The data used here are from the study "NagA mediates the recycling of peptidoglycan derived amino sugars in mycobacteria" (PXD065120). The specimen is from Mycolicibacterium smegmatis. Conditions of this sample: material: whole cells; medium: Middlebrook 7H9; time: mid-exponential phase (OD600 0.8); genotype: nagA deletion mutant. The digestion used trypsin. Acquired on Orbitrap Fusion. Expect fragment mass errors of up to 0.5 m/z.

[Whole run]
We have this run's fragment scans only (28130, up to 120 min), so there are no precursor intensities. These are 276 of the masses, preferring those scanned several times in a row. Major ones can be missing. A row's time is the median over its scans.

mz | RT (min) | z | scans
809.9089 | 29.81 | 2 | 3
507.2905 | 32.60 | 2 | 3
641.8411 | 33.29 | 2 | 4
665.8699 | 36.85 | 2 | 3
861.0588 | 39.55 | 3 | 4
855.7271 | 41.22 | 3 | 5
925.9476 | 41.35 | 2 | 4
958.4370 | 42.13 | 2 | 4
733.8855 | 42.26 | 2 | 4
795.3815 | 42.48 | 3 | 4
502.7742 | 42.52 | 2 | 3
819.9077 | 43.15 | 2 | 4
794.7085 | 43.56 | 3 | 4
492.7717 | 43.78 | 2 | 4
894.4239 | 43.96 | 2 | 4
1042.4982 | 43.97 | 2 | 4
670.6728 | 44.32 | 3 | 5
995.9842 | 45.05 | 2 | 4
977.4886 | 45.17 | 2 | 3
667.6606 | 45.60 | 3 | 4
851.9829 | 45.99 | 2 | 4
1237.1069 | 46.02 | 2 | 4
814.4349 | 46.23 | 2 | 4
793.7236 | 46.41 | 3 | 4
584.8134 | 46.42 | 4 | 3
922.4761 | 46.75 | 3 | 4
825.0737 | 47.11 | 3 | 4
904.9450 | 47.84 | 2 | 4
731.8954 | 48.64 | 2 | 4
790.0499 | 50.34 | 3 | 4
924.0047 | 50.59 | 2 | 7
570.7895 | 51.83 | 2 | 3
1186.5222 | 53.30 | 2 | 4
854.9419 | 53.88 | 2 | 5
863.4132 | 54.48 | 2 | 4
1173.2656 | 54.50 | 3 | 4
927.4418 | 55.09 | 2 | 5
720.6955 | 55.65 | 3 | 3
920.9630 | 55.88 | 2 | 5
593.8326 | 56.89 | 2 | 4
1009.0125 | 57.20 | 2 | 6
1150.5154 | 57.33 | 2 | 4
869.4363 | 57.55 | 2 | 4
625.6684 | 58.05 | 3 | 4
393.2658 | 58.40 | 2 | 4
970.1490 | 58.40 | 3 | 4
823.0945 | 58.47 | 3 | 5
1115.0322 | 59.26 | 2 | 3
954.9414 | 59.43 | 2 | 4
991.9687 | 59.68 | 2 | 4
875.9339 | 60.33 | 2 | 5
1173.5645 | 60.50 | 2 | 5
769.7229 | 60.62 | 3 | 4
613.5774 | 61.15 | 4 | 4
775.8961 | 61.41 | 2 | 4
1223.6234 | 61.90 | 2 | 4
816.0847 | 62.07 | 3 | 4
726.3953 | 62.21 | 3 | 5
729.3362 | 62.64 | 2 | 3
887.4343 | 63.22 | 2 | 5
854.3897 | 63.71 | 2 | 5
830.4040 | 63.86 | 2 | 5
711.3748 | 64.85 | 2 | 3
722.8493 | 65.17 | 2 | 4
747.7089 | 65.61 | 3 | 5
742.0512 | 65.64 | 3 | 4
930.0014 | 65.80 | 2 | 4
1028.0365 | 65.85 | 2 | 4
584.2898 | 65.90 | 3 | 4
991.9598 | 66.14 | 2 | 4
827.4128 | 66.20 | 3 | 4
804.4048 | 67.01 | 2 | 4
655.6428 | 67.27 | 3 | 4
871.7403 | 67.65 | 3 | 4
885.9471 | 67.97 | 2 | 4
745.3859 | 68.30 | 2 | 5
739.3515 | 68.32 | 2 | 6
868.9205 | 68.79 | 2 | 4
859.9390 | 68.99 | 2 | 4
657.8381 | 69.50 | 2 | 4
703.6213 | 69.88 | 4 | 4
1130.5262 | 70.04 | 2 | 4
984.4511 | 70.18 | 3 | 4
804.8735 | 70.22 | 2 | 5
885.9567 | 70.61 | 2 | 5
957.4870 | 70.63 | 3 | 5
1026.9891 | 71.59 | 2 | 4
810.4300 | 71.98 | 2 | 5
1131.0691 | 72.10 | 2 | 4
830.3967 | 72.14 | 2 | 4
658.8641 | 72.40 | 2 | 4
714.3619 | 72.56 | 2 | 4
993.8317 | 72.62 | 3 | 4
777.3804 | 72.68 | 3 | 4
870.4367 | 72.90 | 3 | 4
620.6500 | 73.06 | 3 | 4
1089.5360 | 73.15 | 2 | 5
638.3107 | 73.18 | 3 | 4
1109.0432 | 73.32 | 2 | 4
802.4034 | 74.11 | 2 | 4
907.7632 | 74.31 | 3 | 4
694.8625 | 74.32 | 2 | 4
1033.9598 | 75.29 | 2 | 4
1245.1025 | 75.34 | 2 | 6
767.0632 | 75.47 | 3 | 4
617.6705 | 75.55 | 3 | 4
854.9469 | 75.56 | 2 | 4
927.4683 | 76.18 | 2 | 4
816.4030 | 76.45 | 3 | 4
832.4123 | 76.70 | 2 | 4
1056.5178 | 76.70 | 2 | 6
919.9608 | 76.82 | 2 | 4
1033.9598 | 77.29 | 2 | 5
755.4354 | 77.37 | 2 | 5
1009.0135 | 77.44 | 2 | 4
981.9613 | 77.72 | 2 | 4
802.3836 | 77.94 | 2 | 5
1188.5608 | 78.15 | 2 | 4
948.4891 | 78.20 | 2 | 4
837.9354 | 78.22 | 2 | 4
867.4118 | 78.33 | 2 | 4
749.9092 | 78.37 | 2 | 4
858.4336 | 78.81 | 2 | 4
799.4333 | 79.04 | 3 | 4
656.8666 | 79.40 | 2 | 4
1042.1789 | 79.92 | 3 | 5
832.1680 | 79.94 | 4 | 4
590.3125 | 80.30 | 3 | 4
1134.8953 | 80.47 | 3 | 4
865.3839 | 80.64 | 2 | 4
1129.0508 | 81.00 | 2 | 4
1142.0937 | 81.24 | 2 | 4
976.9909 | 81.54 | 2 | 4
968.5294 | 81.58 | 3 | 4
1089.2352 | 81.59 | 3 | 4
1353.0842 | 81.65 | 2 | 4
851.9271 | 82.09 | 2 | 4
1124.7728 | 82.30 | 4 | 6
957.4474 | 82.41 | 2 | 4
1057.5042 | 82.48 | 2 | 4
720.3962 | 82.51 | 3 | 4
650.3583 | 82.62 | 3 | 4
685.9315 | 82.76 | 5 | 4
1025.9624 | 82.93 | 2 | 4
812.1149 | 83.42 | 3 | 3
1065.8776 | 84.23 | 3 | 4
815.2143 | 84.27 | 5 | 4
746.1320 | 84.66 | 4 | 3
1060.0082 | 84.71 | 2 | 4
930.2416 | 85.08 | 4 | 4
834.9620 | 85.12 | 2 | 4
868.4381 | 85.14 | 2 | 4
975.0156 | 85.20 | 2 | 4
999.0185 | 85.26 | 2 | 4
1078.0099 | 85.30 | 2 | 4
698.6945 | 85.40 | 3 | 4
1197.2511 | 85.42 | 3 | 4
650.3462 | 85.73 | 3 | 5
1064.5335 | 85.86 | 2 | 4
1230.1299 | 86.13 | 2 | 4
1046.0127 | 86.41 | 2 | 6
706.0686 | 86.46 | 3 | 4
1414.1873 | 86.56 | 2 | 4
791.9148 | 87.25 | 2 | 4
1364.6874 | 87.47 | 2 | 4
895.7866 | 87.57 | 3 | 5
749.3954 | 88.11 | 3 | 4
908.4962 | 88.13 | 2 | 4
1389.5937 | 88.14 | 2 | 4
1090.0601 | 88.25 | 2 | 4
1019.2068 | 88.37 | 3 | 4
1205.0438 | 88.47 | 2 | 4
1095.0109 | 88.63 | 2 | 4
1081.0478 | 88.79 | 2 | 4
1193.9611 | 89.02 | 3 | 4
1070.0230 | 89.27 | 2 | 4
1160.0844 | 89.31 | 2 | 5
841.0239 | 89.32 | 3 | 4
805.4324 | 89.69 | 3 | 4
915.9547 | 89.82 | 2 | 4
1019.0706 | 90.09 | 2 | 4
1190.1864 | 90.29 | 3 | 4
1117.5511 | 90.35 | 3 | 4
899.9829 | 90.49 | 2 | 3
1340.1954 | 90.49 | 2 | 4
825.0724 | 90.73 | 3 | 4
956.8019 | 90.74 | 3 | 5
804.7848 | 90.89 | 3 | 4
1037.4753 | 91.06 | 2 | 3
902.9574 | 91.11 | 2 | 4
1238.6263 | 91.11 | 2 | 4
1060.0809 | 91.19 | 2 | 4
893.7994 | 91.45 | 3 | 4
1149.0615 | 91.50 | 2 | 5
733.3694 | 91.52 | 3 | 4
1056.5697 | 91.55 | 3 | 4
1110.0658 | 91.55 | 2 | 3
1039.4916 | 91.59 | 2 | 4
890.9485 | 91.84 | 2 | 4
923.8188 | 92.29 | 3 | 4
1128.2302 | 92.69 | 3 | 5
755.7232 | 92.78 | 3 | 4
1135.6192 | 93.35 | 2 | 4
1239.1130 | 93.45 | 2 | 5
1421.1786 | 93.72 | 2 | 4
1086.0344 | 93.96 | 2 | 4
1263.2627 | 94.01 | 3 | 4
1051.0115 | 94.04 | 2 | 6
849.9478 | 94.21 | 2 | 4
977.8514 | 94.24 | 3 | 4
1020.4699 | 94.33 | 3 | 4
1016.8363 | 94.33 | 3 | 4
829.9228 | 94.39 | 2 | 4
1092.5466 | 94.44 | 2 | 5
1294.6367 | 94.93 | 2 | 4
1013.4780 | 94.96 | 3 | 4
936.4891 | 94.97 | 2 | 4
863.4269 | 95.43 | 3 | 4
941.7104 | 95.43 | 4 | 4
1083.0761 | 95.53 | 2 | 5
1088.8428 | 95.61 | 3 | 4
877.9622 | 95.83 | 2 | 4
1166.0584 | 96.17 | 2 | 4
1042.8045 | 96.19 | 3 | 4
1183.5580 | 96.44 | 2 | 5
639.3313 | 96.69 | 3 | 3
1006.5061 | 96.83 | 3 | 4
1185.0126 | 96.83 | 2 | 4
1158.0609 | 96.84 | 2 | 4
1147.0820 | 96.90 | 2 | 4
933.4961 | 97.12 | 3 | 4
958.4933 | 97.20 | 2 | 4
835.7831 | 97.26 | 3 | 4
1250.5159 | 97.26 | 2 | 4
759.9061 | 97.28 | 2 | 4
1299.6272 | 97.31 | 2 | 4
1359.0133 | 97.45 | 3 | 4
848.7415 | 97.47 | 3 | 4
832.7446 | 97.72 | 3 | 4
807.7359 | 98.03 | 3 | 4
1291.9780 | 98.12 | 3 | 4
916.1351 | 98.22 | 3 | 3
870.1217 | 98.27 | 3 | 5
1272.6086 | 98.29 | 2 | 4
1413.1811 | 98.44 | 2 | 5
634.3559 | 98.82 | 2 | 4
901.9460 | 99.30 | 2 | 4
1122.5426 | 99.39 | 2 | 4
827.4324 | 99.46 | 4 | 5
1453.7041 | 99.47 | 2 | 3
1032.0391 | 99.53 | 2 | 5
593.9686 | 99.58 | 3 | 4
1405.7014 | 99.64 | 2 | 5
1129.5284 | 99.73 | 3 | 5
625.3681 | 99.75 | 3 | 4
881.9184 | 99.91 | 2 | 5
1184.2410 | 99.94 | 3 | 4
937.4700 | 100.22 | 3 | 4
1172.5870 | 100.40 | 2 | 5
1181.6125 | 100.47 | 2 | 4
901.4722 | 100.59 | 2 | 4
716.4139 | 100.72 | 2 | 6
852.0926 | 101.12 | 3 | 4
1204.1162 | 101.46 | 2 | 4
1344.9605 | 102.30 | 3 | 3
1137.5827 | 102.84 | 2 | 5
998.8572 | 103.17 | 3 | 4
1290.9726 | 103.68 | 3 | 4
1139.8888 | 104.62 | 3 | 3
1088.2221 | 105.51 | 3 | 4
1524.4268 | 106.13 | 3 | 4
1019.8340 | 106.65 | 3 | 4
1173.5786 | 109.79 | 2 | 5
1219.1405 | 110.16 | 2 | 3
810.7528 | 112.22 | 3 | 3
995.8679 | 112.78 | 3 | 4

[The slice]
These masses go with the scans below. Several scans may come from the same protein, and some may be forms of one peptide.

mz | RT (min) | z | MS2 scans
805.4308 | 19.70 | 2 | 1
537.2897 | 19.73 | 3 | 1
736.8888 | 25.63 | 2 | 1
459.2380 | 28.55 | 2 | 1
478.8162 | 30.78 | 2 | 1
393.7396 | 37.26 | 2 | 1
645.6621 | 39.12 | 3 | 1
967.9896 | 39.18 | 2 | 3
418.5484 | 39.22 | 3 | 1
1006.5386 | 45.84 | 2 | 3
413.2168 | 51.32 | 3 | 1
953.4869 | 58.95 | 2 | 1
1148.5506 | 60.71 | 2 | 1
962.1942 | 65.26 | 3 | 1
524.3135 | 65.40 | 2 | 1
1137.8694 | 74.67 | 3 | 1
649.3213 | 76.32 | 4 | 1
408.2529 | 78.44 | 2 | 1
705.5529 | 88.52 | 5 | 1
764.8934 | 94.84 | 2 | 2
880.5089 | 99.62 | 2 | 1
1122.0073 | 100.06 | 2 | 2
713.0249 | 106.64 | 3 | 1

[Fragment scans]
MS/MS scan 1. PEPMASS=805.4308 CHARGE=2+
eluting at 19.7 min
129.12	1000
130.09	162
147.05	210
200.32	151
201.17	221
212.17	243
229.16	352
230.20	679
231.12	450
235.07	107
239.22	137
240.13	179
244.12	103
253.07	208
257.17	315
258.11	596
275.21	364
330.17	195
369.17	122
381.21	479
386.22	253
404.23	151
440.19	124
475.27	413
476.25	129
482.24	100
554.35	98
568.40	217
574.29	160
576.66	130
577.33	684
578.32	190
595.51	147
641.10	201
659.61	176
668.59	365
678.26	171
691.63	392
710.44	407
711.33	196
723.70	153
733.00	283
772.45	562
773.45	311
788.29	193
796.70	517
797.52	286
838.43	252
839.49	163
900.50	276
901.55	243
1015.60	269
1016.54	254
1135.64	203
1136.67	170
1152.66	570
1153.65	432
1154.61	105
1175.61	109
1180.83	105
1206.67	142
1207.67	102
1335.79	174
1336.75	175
Peak assignments: 129.12: y1-H2O, 147.05: y1, 201.17: a2, 229.16: b2, 257.17: y2-H2O, 275.21: y2, 330.17: b3, 386.22: y3-H2O, 404.23: y3, 440.19: b4-H2O, 475.27: y4, 476.25: y4 13C, 574.29: y5, 641.10: y11^2, 668.59: b12^2, 691.63: y12^2, 710.44: b6, 711.33: b6 13C, 772.45: y7, 773.45: y7 13C, 796.70: parent-H2O^2, 838.43: b7, 839.49: b7 13C, 900.50: y8, 1015.60: y9, 1135.64: b10, 1136.67: b10 13C, 1152.66: y10, 1153.65: y10 13C, 1206.67: b11, 1207.67: b11 13C, 1335.79: b12, 1336.75: b12 13C
Candidate: VETKHDKPTVAEQK
Probability: 99%
Next best: none found
Source protein: Multifunctional 2-oxoglutarate metabolism enzyme (kgd, A0R2B1)

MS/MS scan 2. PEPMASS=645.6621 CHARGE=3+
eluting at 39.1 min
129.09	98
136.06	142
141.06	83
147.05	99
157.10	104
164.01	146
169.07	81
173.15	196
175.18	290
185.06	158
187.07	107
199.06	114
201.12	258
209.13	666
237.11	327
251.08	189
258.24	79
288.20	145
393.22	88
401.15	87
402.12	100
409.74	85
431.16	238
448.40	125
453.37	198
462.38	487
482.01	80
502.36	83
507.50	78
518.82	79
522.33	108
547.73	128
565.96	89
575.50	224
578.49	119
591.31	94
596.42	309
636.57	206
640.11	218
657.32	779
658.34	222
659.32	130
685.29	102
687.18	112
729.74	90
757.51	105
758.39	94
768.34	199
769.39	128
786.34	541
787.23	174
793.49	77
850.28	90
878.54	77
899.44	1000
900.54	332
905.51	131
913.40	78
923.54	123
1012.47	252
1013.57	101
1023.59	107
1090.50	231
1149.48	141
Peak assignments: 136.06: Imm-Y, 157.10: y1-H2O, 175.18: y1, 209.13: a2, 237.11: b2, 393.22: b4, 431.16: y3, 462.38: b8^2, 518.82: b9^2, 522.33: b5, 575.50: y9^2 or b10^2, 657.32: y5, 658.34: y5 13C, 685.29: b6, 768.34: b7-H2O or y6-H2O, 786.34: y6 or b7, 899.44: y7, 900.54: y7 13C, 923.54: b8, 1012.47: y8, 1013.57: y8 13C, 1149.48: y9 or b10
Candidate: HVGVEYTHILEPEQQR
Probability: 99%
Next best: none found
Source protein: Multifunctional 2-oxoglutarate metabolism enzyme (kgd, A0R2B1)

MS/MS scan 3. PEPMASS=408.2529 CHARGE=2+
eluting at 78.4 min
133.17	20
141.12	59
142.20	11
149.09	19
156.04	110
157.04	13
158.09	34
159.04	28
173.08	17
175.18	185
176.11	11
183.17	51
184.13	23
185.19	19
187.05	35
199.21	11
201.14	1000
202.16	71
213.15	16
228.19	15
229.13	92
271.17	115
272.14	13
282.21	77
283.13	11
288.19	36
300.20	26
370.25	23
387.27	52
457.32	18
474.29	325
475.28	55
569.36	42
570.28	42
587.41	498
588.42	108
Peak assignments: 158.09: y1-NH3, 175.18: y1, 201.14: a2, 229.13: b2, 271.17: y2-NH3, 288.19: y2, 370.25: y3-NH3, 387.27: y3, 474.29: y4, 475.28: y4 13C, 569.36: y5-H2O, 587.41: y5, 588.42: y5 13C
Candidate: DILSVLR
Probability: 99%
Next best: none found
Source protein: Multifunctional 2-oxoglutarate metabolism enzyme (kgd, A0R2B1)

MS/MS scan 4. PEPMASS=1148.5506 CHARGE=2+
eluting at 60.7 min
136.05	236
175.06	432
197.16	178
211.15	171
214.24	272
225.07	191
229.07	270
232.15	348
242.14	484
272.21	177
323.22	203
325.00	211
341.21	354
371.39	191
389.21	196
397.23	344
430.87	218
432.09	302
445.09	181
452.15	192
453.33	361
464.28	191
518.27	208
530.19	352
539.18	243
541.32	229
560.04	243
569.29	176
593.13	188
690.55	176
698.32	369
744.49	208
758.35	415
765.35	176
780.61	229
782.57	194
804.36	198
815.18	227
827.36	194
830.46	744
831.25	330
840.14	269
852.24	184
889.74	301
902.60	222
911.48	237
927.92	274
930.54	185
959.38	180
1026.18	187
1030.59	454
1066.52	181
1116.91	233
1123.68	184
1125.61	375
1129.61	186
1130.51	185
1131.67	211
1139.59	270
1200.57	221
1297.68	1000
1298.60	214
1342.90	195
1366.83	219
Peak assignments: 175.06: y1, 214.24: a2, 225.07: b2-NH3, 232.15: y2, 242.14: b2, 323.22: b3-H2O, 341.21: b3, 432.09: y4, 452.15: b4-H2O, 541.32: a5, 569.29: b5, 698.32: b6, 830.46: y8, 959.38: y9, 1030.59: y10, 1129.61: y11, 1200.57: y12, 1297.68: y13, 1298.60: y13 13C
Candidate: QLVEVEGEDPAVAEPEATEAGR
Probability: 99%
Next best: none found
Source protein: Transcriptional regulator, LytR family (MSMEI_1781, I7FHF3)

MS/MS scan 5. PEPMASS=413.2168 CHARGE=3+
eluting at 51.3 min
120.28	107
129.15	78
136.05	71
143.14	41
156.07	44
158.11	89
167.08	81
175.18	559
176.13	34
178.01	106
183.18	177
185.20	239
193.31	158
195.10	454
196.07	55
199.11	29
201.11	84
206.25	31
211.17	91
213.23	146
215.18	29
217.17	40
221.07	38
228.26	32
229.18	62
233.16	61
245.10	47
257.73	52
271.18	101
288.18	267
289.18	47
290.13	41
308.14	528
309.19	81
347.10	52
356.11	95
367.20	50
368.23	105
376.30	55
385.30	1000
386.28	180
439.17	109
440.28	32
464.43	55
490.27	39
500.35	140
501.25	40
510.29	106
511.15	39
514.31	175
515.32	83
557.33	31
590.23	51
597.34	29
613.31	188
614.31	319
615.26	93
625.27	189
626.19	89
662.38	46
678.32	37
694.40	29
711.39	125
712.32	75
Peak assignments: 158.11: y1-NH3, 167.08: a2, 175.18: y1, 193.31: y3^2, 195.10: b2, 271.18: y2-NH3, 288.18: y2, 308.14: b3, 367.20: y3-H2O, 368.23: y3-NH3, 385.30: y3, 386.28: y3 13C, 439.17: b4, 440.28: b4 13C, 500.35: y4, 501.25: y4 13C, 510.29: b5, 511.15: b5 13C, 613.31: y5, 625.27: b6, 626.19: b6 13C, 711.39: y6-NH3, 712.32: y6-NH3 13C
Candidate: GHLMADIDPLR
Probability: 99%
Next best: none found
Source protein: Multifunctional 2-oxoglutarate metabolism enzyme (kgd, A0R2B1)

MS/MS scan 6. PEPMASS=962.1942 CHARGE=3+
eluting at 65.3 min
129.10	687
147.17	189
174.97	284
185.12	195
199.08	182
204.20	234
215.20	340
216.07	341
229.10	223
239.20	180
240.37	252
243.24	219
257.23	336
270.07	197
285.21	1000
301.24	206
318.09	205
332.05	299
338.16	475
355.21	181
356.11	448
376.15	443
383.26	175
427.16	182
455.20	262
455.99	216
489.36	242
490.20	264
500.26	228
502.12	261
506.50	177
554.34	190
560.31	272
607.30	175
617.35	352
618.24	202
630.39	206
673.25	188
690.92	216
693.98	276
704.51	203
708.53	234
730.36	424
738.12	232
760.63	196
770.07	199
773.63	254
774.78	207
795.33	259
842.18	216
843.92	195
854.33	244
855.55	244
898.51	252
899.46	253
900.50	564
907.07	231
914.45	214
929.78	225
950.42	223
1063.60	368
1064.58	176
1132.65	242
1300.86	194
Peak assignments: 129.10: y1-H2O, 147.17: y1, 204.20: y2, 257.23: a2, 285.21: b2, 332.05: y3, 338.16: b3-H2O, 356.11: b3, 455.20: b4, 554.34: b5, 560.31: y5, 673.25: y6, 843.92: y25^3, 854.33: b8, 914.45: y9, 929.78: b18^2, 1300.86: y26^2
Candidate: HFAVVDGKPTAITPAHTNLGLAIDLQGK
Probability: 90%
Next best: none found
Source protein: Multifunctional 2-oxoglutarate metabolism enzyme (kgd, A0R2B1)

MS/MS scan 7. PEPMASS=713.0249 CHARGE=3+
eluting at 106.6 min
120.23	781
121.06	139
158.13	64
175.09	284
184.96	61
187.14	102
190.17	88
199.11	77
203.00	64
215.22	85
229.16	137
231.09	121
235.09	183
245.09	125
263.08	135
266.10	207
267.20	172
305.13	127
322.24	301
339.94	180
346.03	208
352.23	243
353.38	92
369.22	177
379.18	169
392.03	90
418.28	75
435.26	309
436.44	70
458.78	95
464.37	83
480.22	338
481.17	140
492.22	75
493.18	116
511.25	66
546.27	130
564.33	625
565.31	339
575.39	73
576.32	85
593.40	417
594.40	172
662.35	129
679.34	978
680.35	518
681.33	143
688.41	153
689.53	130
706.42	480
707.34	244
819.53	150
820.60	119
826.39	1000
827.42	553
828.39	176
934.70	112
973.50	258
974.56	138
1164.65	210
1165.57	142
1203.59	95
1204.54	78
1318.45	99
Peak assignments: 120.23: Imm-F, 158.13: y1-NH3, 175.09: y1, 187.14: a2, 215.22: b2, 305.13: y2-NH3, 322.24: y2, 352.23: b3, 418.28: y3-NH3, 435.26: y3, 436.44: y3 13C, 458.78: b8-H2O^2, 480.22: b4, 481.17: b4 13C, 546.27: y4-H2O, 564.33: y4, 575.39: b5-H2O, 576.32: b5-NH3, 593.40: b5, 594.40: b5 13C, 662.35: y5-NH3, 679.34: y5, 680.35: y5 13C, 688.41: b6-H2O, 706.42: b6, 707.34: b6 13C, 819.53: b7, 826.39: y6, 827.42: y6 13C, 973.50: y7, 974.56: y7 13C, 1164.65: b10, 1165.57: b10 13C, 1203.59: y9, 1204.54: y9 13C, 1318.45: y10
Candidate: TIHQLLLDDDFFDEIFR
Probability: 99%
Next best: none found
Source protein: Multifunctional 2-oxoglutarate metabolism enzyme (kgd, A0R2B1)

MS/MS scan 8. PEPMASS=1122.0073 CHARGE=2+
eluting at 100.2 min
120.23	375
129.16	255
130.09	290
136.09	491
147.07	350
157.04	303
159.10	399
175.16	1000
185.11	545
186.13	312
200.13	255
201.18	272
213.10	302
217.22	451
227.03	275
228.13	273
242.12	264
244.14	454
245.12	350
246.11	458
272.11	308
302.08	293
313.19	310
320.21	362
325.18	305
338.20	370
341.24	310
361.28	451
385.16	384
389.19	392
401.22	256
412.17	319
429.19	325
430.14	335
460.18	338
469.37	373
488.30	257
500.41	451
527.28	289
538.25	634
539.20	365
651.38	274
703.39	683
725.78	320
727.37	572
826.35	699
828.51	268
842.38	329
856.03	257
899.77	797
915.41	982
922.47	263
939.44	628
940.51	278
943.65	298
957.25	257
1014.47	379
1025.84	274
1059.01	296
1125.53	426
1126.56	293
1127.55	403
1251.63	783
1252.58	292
Peak assignments: 120.23: Imm-F, 136.09: Imm-Y, 147.07: a2, 157.04: b2-H2O or y1-H2O, 159.10: Imm-W, 175.16: y1, 244.14: b3-H2O, 320.21: y2-H2O, 338.20: y2, 341.24: b4-H2O, 469.37: y3, 727.37: y5, 826.35: y6, 922.47: y7-NH3, 939.44: y7, 940.51: y7 13C, 1125.53: y8, 1126.56: y8 13C
Candidate: SSSPSPFGQNEWLVEEMYR
Probability: 90%
Next best: none found
Source protein: Multifunctional 2-oxoglutarate metabolism enzyme (kgd, A0R2B1)

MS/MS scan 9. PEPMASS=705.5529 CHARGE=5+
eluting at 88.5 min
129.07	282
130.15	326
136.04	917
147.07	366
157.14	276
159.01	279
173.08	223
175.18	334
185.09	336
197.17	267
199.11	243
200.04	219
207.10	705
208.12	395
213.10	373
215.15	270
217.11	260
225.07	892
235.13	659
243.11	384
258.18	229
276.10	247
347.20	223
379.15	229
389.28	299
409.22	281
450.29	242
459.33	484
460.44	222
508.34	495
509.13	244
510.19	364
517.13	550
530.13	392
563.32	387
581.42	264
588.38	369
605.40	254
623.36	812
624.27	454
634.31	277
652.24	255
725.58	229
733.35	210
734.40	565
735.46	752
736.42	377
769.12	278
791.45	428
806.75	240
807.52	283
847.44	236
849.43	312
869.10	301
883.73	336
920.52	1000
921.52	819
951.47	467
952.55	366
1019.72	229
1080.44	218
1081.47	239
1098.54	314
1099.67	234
Peak assignments: 157.14: y1-H2O, 159.01: Imm-W, 175.18: y1, 197.17: a2, 207.10: b2-H2O, 225.07: b2, 276.10: b5^2, 409.22: a4, 459.33: y4, 530.13: y5, 734.40: y7, 849.43: y8, 869.10: y15^2, 1019.72: y17^2
Candidate: SHPDLDVNSHGLTLWDLDREFKVDGFAGVQR
Probability: 90%
Next best: none found
Source protein: Multifunctional 2-oxoglutarate metabolism enzyme (kgd, A0R2B1)

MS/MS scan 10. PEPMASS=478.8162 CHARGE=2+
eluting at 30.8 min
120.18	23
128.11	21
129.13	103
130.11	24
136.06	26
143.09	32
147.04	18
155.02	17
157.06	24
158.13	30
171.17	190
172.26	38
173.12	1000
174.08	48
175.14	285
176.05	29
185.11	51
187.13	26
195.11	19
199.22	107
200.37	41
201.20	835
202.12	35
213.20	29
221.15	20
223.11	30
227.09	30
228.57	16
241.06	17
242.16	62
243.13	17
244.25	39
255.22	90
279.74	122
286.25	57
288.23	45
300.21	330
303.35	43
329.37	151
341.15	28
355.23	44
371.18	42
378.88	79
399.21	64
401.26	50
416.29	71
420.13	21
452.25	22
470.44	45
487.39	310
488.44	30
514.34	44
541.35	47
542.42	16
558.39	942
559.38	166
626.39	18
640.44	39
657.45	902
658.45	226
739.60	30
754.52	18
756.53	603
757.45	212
Peak assignments: 158.13: y1-NH3, 173.12: a2, 175.14: y1, 201.20: b2, 279.74: y5^2, 286.25: y2-NH3, 300.21: b3, 303.35: y2, 329.37: y6^2, 416.29: y3, 452.25: b5-H2O, 487.39: y4, 488.44: y4 13C, 558.39: y5, 559.38: y5 13C, 640.44: y6-NH3, 657.45: y6, 658.45: y6 13C, 739.60: y7-NH3, 756.53: y7, 757.45: y7 13C
Candidate: SLVVAAIKR
Probability: 99%
Next best: none found
Source protein: Multifunctional 2-oxoglutarate metabolism enzyme (kgd, A0R2B1)

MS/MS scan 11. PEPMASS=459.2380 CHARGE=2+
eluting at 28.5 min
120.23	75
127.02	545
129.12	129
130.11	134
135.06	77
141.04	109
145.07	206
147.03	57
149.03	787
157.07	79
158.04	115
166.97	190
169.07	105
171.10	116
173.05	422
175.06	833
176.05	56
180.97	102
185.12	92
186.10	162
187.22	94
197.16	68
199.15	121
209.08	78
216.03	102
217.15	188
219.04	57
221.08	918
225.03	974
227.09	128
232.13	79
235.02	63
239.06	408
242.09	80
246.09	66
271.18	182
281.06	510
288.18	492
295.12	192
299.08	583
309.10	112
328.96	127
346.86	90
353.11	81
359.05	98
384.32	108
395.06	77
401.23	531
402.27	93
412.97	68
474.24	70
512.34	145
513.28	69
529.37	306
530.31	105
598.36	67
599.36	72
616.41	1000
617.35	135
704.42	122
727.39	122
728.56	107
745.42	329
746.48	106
Peak assignments: 145.07: a2, 157.07: y1-H2O, 173.05: b2, 175.06: y1, 271.18: y2-NH3, 288.18: y2, 401.23: y3, 402.27: y3 13C, 512.34: y4-NH3, 529.37: y4, 530.31: y4 13C, 598.36: y5-H2O, 599.36: y5-NH3, 616.41: y5, 617.35: y5 13C, 727.39: y6-H2O, 745.42: y6, 746.48: y6 13C
Candidate: GDESQILR
Probability: 99%
Next best: none found
Source protein: Multifunctional 2-oxoglutarate metabolism enzyme (kgd, A0R2B1)

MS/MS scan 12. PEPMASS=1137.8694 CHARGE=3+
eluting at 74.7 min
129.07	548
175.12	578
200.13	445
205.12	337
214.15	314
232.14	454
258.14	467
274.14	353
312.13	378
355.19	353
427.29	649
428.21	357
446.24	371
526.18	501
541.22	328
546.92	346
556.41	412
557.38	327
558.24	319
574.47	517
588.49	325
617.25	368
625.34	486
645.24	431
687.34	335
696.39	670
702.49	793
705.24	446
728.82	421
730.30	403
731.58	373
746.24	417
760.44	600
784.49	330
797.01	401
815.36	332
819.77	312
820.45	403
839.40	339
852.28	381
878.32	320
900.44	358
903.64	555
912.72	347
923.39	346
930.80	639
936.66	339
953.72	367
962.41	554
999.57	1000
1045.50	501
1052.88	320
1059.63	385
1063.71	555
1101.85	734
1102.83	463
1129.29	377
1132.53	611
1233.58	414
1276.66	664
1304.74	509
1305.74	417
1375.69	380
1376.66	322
Peak assignments: 205.12: b2, 446.24: y4, 574.47: y5, 645.24: y6, 702.49: y7, 815.36: y8, 930.80: y19^2 or y9, 962.41: b20^2, 1045.50: y10, 1132.53: y11, 1233.58: y12, 1304.74: y13, 1305.74: y13 13C, 1375.69: y14, 1376.66: y14 13C
Candidate: GFTPGDTGNHEDGPVAGSQVLAATSDDLGAQEVAK
Probability: 90%
Next best: none found
Source protein: Transcriptional regulator, LytR family (MSMEI_1781, I7FHF3)

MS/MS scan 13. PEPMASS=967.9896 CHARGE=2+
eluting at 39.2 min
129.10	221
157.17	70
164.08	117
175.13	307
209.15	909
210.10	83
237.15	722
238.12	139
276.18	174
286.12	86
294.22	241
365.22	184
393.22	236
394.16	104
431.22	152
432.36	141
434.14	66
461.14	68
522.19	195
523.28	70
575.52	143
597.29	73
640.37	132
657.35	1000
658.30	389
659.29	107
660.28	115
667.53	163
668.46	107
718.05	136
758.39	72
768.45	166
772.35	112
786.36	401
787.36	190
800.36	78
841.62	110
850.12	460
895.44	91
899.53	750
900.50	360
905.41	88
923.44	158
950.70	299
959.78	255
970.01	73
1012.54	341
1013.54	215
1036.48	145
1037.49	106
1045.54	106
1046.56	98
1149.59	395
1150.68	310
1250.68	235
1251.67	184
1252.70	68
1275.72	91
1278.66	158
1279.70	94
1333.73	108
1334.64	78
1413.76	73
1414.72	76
The same neutral mass as scan 2, in a different charge state and at about the same time. Shared peaks include that scan's b4, b5, b8, y1, y3, y5, y7 and y8.
Peak assignments: 157.17: y1-H2O, 175.13: y1, 209.15: a2, 237.15: b2, 276.18: b3-H2O, 286.12: y2-NH3, 294.22: b3, 365.22: a4, 393.22: b4, 431.22: y3, 522.19: b5, 523.28: b5 13C, 575.52: y9^2 or b10^2, 657.35: y5, 658.30: y5 13C, 758.39: a7, 768.45: b7-H2O or y6-H2O, 772.35: y12^2, 786.36: y6 or b7, 850.12: y14^2, 895.44: a8, 899.53: y7, 900.50: y7 13C, 905.41: b8-H2O, 923.44: b8, 1012.54: y8, 1013.54: y8 13C, 1036.48: b9, 1037.49: b9 13C, 1149.59: y9, 1150.68: y9 13C, 1250.68: y10, 1251.67: y10 13C, 1278.66: b11, 1279.70: b11 13C, 1413.76: y11, 1414.72: y11 13C
Candidate: HVGVEYTHILEPEQQR
Probability: 99%
Next best: none found
Source protein: Multifunctional 2-oxoglutarate metabolism enzyme (kgd, A0R2B1)

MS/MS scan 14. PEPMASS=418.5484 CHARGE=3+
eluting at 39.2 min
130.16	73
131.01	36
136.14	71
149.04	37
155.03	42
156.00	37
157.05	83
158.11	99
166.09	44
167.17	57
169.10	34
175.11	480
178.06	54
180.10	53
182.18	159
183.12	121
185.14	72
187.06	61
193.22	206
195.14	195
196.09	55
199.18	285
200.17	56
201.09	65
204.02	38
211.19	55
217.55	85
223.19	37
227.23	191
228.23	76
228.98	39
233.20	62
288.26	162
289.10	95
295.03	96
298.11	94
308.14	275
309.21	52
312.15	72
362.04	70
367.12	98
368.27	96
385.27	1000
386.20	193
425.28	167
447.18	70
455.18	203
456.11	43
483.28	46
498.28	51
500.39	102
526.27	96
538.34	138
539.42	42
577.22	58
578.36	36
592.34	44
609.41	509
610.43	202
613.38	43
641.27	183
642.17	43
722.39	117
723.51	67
Relative to scan 5, this peptide measures about 15.99 Da heavier. The peaks in common include scan 5's b2, b3, y1, y2, y3, y3^2, y4 and y5. Moved by the same mass: that scan's b4 to 455.18, b5 to 526.27, b6 to 641.27.
Peak assignments: 158.11: y1-NH3, 167.17: a2, 175.11: y1, 193.22: y3^2, 195.14: b2, 288.26: y2, 308.14: b3, 385.27: y3, 386.20: y3 13C, 455.18: b4, 456.11: b4 13C, 483.28: y4-NH3, 500.39: y4, 526.27: b5, 613.38: y5, 641.27: b6, 642.17: b6 13C
Candidate: GHLM(ox)ADIDPLR
Probability: 99%
Next best: none found
Source protein: Multifunctional 2-oxoglutarate metabolism enzyme (kgd, A0R2B1)

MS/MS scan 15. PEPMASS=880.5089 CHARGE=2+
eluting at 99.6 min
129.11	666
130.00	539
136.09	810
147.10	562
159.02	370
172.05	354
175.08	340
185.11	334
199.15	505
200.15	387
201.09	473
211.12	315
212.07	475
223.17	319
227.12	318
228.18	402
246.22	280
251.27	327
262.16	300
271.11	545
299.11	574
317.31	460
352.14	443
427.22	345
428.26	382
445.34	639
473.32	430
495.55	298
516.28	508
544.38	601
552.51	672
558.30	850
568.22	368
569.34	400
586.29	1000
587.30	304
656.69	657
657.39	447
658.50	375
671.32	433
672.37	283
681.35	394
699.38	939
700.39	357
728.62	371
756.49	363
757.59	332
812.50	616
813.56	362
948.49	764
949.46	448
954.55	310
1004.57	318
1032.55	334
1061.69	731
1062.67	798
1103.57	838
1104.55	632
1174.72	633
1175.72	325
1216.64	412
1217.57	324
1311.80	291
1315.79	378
Peak assignments: 129.11: y1-H2O, 136.09: Imm-Y, 147.10: y1, 201.09: b2, 228.18: y2-H2O, 246.22: y2, 317.31: y3, 427.22: y4-H2O, 445.34: y4, 544.38: y5, 586.29: b5, 587.30: b5 13C, 656.69: y12^2, 657.39: y6, 681.35: b6-H2O, 699.38: b6, 700.39: b6 13C, 812.50: b7, 813.56: b7 13C, 948.49: y9, 949.46: y9 13C, 1032.55: b9, 1061.69: y10, 1103.57: b10, 1104.55: b10 13C, 1174.72: y11, 1175.72: y11 13C, 1216.64: b11, 1217.57: b11 13C, 1311.80: y12, 1315.79: b12
Candidate: ISFTHLLGYAIVQAVK
Probability: 99%
Next best: none found
Source protein: Multifunctional 2-oxoglutarate metabolism enzyme (kgd, A0R2B1)

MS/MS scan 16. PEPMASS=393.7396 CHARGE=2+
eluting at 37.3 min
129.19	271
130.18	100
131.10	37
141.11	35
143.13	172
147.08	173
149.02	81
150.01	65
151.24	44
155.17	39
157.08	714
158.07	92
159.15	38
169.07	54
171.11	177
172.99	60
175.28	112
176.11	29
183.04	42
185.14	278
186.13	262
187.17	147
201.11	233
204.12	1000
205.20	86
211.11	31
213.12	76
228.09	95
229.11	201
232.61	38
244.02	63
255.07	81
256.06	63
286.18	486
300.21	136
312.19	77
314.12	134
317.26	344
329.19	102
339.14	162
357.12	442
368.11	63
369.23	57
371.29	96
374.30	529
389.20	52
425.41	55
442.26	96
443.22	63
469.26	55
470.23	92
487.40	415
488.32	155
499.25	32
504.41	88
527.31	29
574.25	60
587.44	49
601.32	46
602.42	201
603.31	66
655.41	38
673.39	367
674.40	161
Peak assignments: 129.19: y1-H2O, 147.08: y1, 157.08: a2, 185.14: b2, 204.12: y2, 300.21: b3, 317.26: y3, 374.30: y4, 442.26: a5, 470.23: b5, 487.40: y5, 488.32: y5 13C, 602.42: y6, 603.31: y6 13C, 655.41: y7-H2O, 673.39: y7, 674.40: y7 13C
Candidate: IADLGIGK
Probability: 99%
Next best: none found
Source protein: Multifunctional 2-oxoglutarate metabolism enzyme (kgd, A0R2B1)

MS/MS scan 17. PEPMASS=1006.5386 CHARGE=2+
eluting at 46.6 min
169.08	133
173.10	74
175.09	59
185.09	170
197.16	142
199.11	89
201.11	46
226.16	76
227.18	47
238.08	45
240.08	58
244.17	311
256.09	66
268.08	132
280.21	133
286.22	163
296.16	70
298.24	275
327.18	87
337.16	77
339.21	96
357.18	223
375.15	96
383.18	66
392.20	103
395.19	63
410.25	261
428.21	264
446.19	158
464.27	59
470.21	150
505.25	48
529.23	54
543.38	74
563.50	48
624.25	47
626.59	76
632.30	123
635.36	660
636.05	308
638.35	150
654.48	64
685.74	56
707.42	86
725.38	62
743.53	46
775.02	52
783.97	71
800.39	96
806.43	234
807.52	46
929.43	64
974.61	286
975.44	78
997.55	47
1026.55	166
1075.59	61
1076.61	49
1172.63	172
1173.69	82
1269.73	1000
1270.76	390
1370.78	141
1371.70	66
Peak assignments: 175.09: a2, 185.09: b2-H2O, 226.16: y2-H2O, 244.17: y2, 286.22: b3-H2O, 357.18: b4-H2O, 375.15: b4, 428.21: b5-H2O, 446.19: b5, 470.21: y4, 543.38: b6, 624.25: b7-H2O, 635.36: y13^2, 638.35: y6, 725.38: b8-H2O, 743.53: b8, 775.02: y16-H2O^2, 783.97: y16^2, 806.43: y8, 807.52: y8 13C, 974.61: y10, 975.44: y10 13C, 997.55: parent-H2O^2, 1075.59: y11, 1076.61: y11 13C, 1172.63: y12, 1173.69: y12 13C, 1269.73: y13, 1270.76: y13 13C, 1370.78: y14, 1371.70: y14 13C
Candidate: TTTAAPVTPPTPAPAPAPEPK
Probability: 99%
Next best: none found
Source protein: Multifunctional 2-oxoglutarate metabolism enzyme (kgd, A0R2B1)

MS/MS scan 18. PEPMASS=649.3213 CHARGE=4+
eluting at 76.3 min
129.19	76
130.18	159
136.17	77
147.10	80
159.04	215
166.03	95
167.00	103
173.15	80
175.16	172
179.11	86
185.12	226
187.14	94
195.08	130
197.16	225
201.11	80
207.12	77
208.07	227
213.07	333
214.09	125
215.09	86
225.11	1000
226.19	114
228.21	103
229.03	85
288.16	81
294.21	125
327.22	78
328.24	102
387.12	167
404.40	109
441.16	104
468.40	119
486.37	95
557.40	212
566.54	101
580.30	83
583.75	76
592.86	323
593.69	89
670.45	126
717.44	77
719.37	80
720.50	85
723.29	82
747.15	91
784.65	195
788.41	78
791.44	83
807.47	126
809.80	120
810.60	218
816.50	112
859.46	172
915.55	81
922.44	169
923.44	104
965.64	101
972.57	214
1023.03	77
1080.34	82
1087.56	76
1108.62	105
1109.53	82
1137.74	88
Peak assignments: 129.19: y1-H2O, 130.18: y1-NH3, 147.10: y1, 159.04: Imm-W, 197.16: a2, 207.12: b2-H2O, 225.11: b2, 294.21: y2, 404.40: y6^2, 580.30: b11^2, 747.15: y12^2, 807.47: y6, 922.44: y7, 923.44: y7 13C, 965.64: y16^2 or b9, 1023.03: y17^2, 1108.62: y8, 1109.53: y8 13C
Candidate: SHPDLDVNSHGLTLWDLDREFK
Probability: 99%
Next best: none found
Source protein: Multifunctional 2-oxoglutarate metabolism enzyme (kgd, A0R2B1)

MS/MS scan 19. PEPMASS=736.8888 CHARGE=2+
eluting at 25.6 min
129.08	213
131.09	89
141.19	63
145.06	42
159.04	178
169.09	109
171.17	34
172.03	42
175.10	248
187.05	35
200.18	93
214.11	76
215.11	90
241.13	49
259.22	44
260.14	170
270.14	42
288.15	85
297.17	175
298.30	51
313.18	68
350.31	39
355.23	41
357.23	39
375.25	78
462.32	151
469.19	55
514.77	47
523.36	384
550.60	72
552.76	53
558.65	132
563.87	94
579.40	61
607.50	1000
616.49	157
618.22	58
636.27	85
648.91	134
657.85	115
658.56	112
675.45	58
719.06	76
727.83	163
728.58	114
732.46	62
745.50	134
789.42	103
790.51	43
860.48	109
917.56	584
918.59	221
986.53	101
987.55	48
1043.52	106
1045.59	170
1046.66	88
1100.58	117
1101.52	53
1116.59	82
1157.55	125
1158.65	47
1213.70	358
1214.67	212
Relative to scan 11, this peptide measures about 555.30 Da heavier. Shared peaks include that scan's y1, y2, y5 and y6.
Peak assignments: 131.09: a2, 141.19: b2-H2O, 159.04: b2, 175.10: y1, 260.14: b3, 270.14: y2-H2O, 288.15: y2, 357.23: b4, 523.36: y9^2, 607.50: y11^2, 616.49: y5, 648.91: y12-H2O^2, 657.85: y12^2, 727.83: parent-H2O^2, 745.50: y6, 860.48: y7, 917.56: y8, 918.59: y8 13C, 1045.59: y9, 1046.66: y9 13C, 1116.59: y10, 1213.70: y11, 1214.67: y11 13C
Candidate: SATPAKGDESQILR
Probability: 99%
Next best: none found
Source protein: Multifunctional 2-oxoglutarate metabolism enzyme (kgd, A0R2B1)

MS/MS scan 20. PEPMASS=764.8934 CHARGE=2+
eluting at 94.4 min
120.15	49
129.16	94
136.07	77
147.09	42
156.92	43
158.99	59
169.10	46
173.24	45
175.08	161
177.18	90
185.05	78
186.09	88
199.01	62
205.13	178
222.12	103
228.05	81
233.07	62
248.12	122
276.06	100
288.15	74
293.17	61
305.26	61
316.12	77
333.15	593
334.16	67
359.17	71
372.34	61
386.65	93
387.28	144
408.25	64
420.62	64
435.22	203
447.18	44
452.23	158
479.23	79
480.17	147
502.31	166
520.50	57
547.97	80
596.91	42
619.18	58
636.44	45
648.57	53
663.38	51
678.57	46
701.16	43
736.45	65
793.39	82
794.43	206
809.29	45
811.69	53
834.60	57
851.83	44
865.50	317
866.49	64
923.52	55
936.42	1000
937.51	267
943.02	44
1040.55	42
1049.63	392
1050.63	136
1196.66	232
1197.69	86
Peak assignments: 136.07: Imm-Y, 175.08: y1, 177.18: a2, 205.13: b2, 305.26: a3, 316.12: b3-NH3, 333.15: b3, 387.28: y3, 452.23: a4, 480.17: b4, 502.31: y4, 636.44: a6, 794.43: y6, 865.50: y7, 866.49: y7 13C, 936.42: y8, 937.51: y8 13C, 1049.63: y9, 1050.63: y9 13C, 1196.66: y10, 1197.69: y10 13C
Candidate: FGQFIAAYEDIVR
Probability: 99%
Next best: none found
Source protein: Multifunctional 2-oxoglutarate metabolism enzyme (kgd, A0R2B1)

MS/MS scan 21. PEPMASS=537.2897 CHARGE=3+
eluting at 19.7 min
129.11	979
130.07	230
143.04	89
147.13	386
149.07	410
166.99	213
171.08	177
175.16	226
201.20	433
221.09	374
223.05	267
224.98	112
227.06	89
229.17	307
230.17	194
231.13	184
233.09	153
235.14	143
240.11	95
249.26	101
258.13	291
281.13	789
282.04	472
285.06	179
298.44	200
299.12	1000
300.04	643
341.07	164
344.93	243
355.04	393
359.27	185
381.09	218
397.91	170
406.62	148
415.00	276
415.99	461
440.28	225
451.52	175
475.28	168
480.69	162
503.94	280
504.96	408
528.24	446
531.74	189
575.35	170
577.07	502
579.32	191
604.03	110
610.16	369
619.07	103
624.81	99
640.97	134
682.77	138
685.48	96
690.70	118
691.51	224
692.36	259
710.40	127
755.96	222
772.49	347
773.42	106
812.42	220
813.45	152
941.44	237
The same neutral mass as scan 1, in a different charge state and at about the same time. Shared peaks include scan 1's b2, b6, y1, y4, y7, y11^2 and y12^2.
Peak assignments: 129.11: y1-H2O, 147.13: y1, 201.20: a2, 229.17: b2, 298.44: b5^2, 475.28: y4, 577.07: y10^2, 604.03: b11^2, 640.97: y11^2, 691.51: y12^2, 692.36: b6-H2O, 710.40: b6, 755.96: y13^2, 772.49: y7, 773.42: y7 13C
Candidate: VETKHDKPTVAEQK
Probability: 99%
Next best: none found
Source protein: Multifunctional 2-oxoglutarate metabolism enzyme (kgd, A0R2B1)

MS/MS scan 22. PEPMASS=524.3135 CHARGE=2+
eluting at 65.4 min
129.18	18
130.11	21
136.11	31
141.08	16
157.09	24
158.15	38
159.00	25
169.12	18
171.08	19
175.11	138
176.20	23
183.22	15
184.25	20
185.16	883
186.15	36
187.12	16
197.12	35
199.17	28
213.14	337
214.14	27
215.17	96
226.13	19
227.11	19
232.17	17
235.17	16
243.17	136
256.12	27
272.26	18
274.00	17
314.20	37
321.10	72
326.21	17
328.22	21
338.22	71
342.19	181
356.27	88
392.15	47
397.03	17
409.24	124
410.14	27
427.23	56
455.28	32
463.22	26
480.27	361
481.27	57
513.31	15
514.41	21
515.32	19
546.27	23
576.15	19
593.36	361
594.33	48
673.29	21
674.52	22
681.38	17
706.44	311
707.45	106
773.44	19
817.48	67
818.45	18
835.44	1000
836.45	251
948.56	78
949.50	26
Peak assignments: 136.11: Imm-Y, 157.09: y1-H2O, 158.15: y1-NH3, 175.11: y1, 185.16: a2, 213.14: b2, 314.20: a3, 321.10: y2-NH3, 338.22: y2, 342.19: b3, 392.15: y3-NH3, 409.24: y3, 410.14: y3 13C, 455.28: b4, 463.22: y4-NH3, 480.27: y4, 481.27: y4 13C, 593.36: y5, 594.33: y5 13C, 706.44: y6, 707.45: y6 13C, 817.48: y7-H2O, 835.44: y7, 836.45: y7 13C, 948.56: y8, 949.50: y8 13C
Candidate: VIELIAAYR
Probability: 99%
Next best: none found
Source protein: Multifunctional 2-oxoglutarate metabolism enzyme (kgd, A0R2B1)

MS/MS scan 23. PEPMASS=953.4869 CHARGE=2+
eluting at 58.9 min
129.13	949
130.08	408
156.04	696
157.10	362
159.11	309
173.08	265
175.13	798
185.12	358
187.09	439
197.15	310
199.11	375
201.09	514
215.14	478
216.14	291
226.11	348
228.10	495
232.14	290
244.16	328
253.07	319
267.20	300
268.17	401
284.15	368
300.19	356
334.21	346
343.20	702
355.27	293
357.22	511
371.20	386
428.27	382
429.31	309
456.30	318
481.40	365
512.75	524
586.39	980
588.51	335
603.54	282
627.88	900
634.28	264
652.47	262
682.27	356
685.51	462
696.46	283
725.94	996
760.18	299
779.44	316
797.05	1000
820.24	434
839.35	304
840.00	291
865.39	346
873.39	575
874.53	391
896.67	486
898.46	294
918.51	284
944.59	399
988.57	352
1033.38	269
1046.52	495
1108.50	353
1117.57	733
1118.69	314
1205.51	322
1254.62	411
Peak assignments: 175.13: y1, 201.09: a2, 268.17: b3-H2O, 343.20: b4, 456.30: b5, 586.39: y6, 627.88: y12^2, 634.28: b7-H2O, 652.47: b7, 725.94: y14^2, 873.39: y9, 874.53: y9 13C, 918.51: b9, 944.59: parent-H2O^2, 988.57: y10, 1033.38: b10, 1117.57: y11, 1118.69: y11 13C, 1254.62: y12
Candidate: DLGGLPVHEDSSIPAGSVR
Probability: 99%
Next best: none found
Source protein: Transcriptional regulator, LytR family (MSMEI_1781, I7FHF3)

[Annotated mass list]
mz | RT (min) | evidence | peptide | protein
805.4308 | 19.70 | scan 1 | VETKHDKPTVAEQK | kgd
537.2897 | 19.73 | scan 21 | VETKHDKPTVAEQK | kgd
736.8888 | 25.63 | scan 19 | SATPAKGDESQILR | kgd
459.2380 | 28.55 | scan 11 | GDESQILR | kgd
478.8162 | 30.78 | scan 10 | SLVVAAIKR | kgd
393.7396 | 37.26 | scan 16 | IADLGIGK | kgd
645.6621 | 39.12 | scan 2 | HVGVEYTHILEPEQQR | kgd
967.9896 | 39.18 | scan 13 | HVGVEYTHILEPEQQR | kgd
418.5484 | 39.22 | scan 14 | GHLM(ox)ADIDPLR | kgd
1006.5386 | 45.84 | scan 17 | TTTAAPVTPPTPAPAPAPEPK | kgd
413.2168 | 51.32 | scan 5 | GHLMADIDPLR | kgd
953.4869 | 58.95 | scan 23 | DLGGLPVHEDSSIPAGSVR | Transcriptional regulator, LytR family (I7FHF3)
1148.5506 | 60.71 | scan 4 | QLVEVEGEDPAVAEPEATEAGR | Transcriptional regulator, LytR family (I7FHF3)
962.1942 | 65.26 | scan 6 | HFAVVDGKPTAITPAHTNLGLAIDLQGK | kgd
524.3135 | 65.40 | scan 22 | VIELIAAYR | kgd
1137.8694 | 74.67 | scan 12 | GFTPGDTGNHEDGPVAGSQVLAATSDDLGAQEVAK | Transcriptional regulator, LytR family (I7FHF3)
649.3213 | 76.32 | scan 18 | SHPDLDVNSHGLTLWDLDREFK | kgd
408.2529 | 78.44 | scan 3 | DILSVLR | kgd
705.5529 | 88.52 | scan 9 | SHPDLDVNSHGLTLWDLDREFKVDGFAGVQR | kgd
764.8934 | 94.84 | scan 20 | FGQFIAAYEDIVR | kgd
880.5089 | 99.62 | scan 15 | ISFTHLLGYAIVQAVK | kgd
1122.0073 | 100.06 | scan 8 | SSSPSPFGQNEWLVEEMYR | kgd
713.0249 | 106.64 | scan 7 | TIHQLLLDDDFFDEIFR | kgd

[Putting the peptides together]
- Scans 1, 2, 3, 5, 6, 7, 8, 9, 10, 11, 13, 14, 15, 16, 17, 18, 19, 20, 21 and 22: 17 peptides of Multifunctional 2-oxoglutarate metabolism enzyme (kgd, A0R2B1). These scans cover residues 2-20, 54-74, 93-106, 155-170, 178-205, 210-218, 224-236, 297-304, 328-344, 370-378, 381-391, 399-429, 434-440, 446-461 and 467-480 of its 1227 residues.
- Scans 4, 12 and 23: 3 peptides of Transcriptional regulator, LytR family (MSMEI_1781, I7FHF3). These scans cover residues 138-159 and 382-435 of its 497 residues.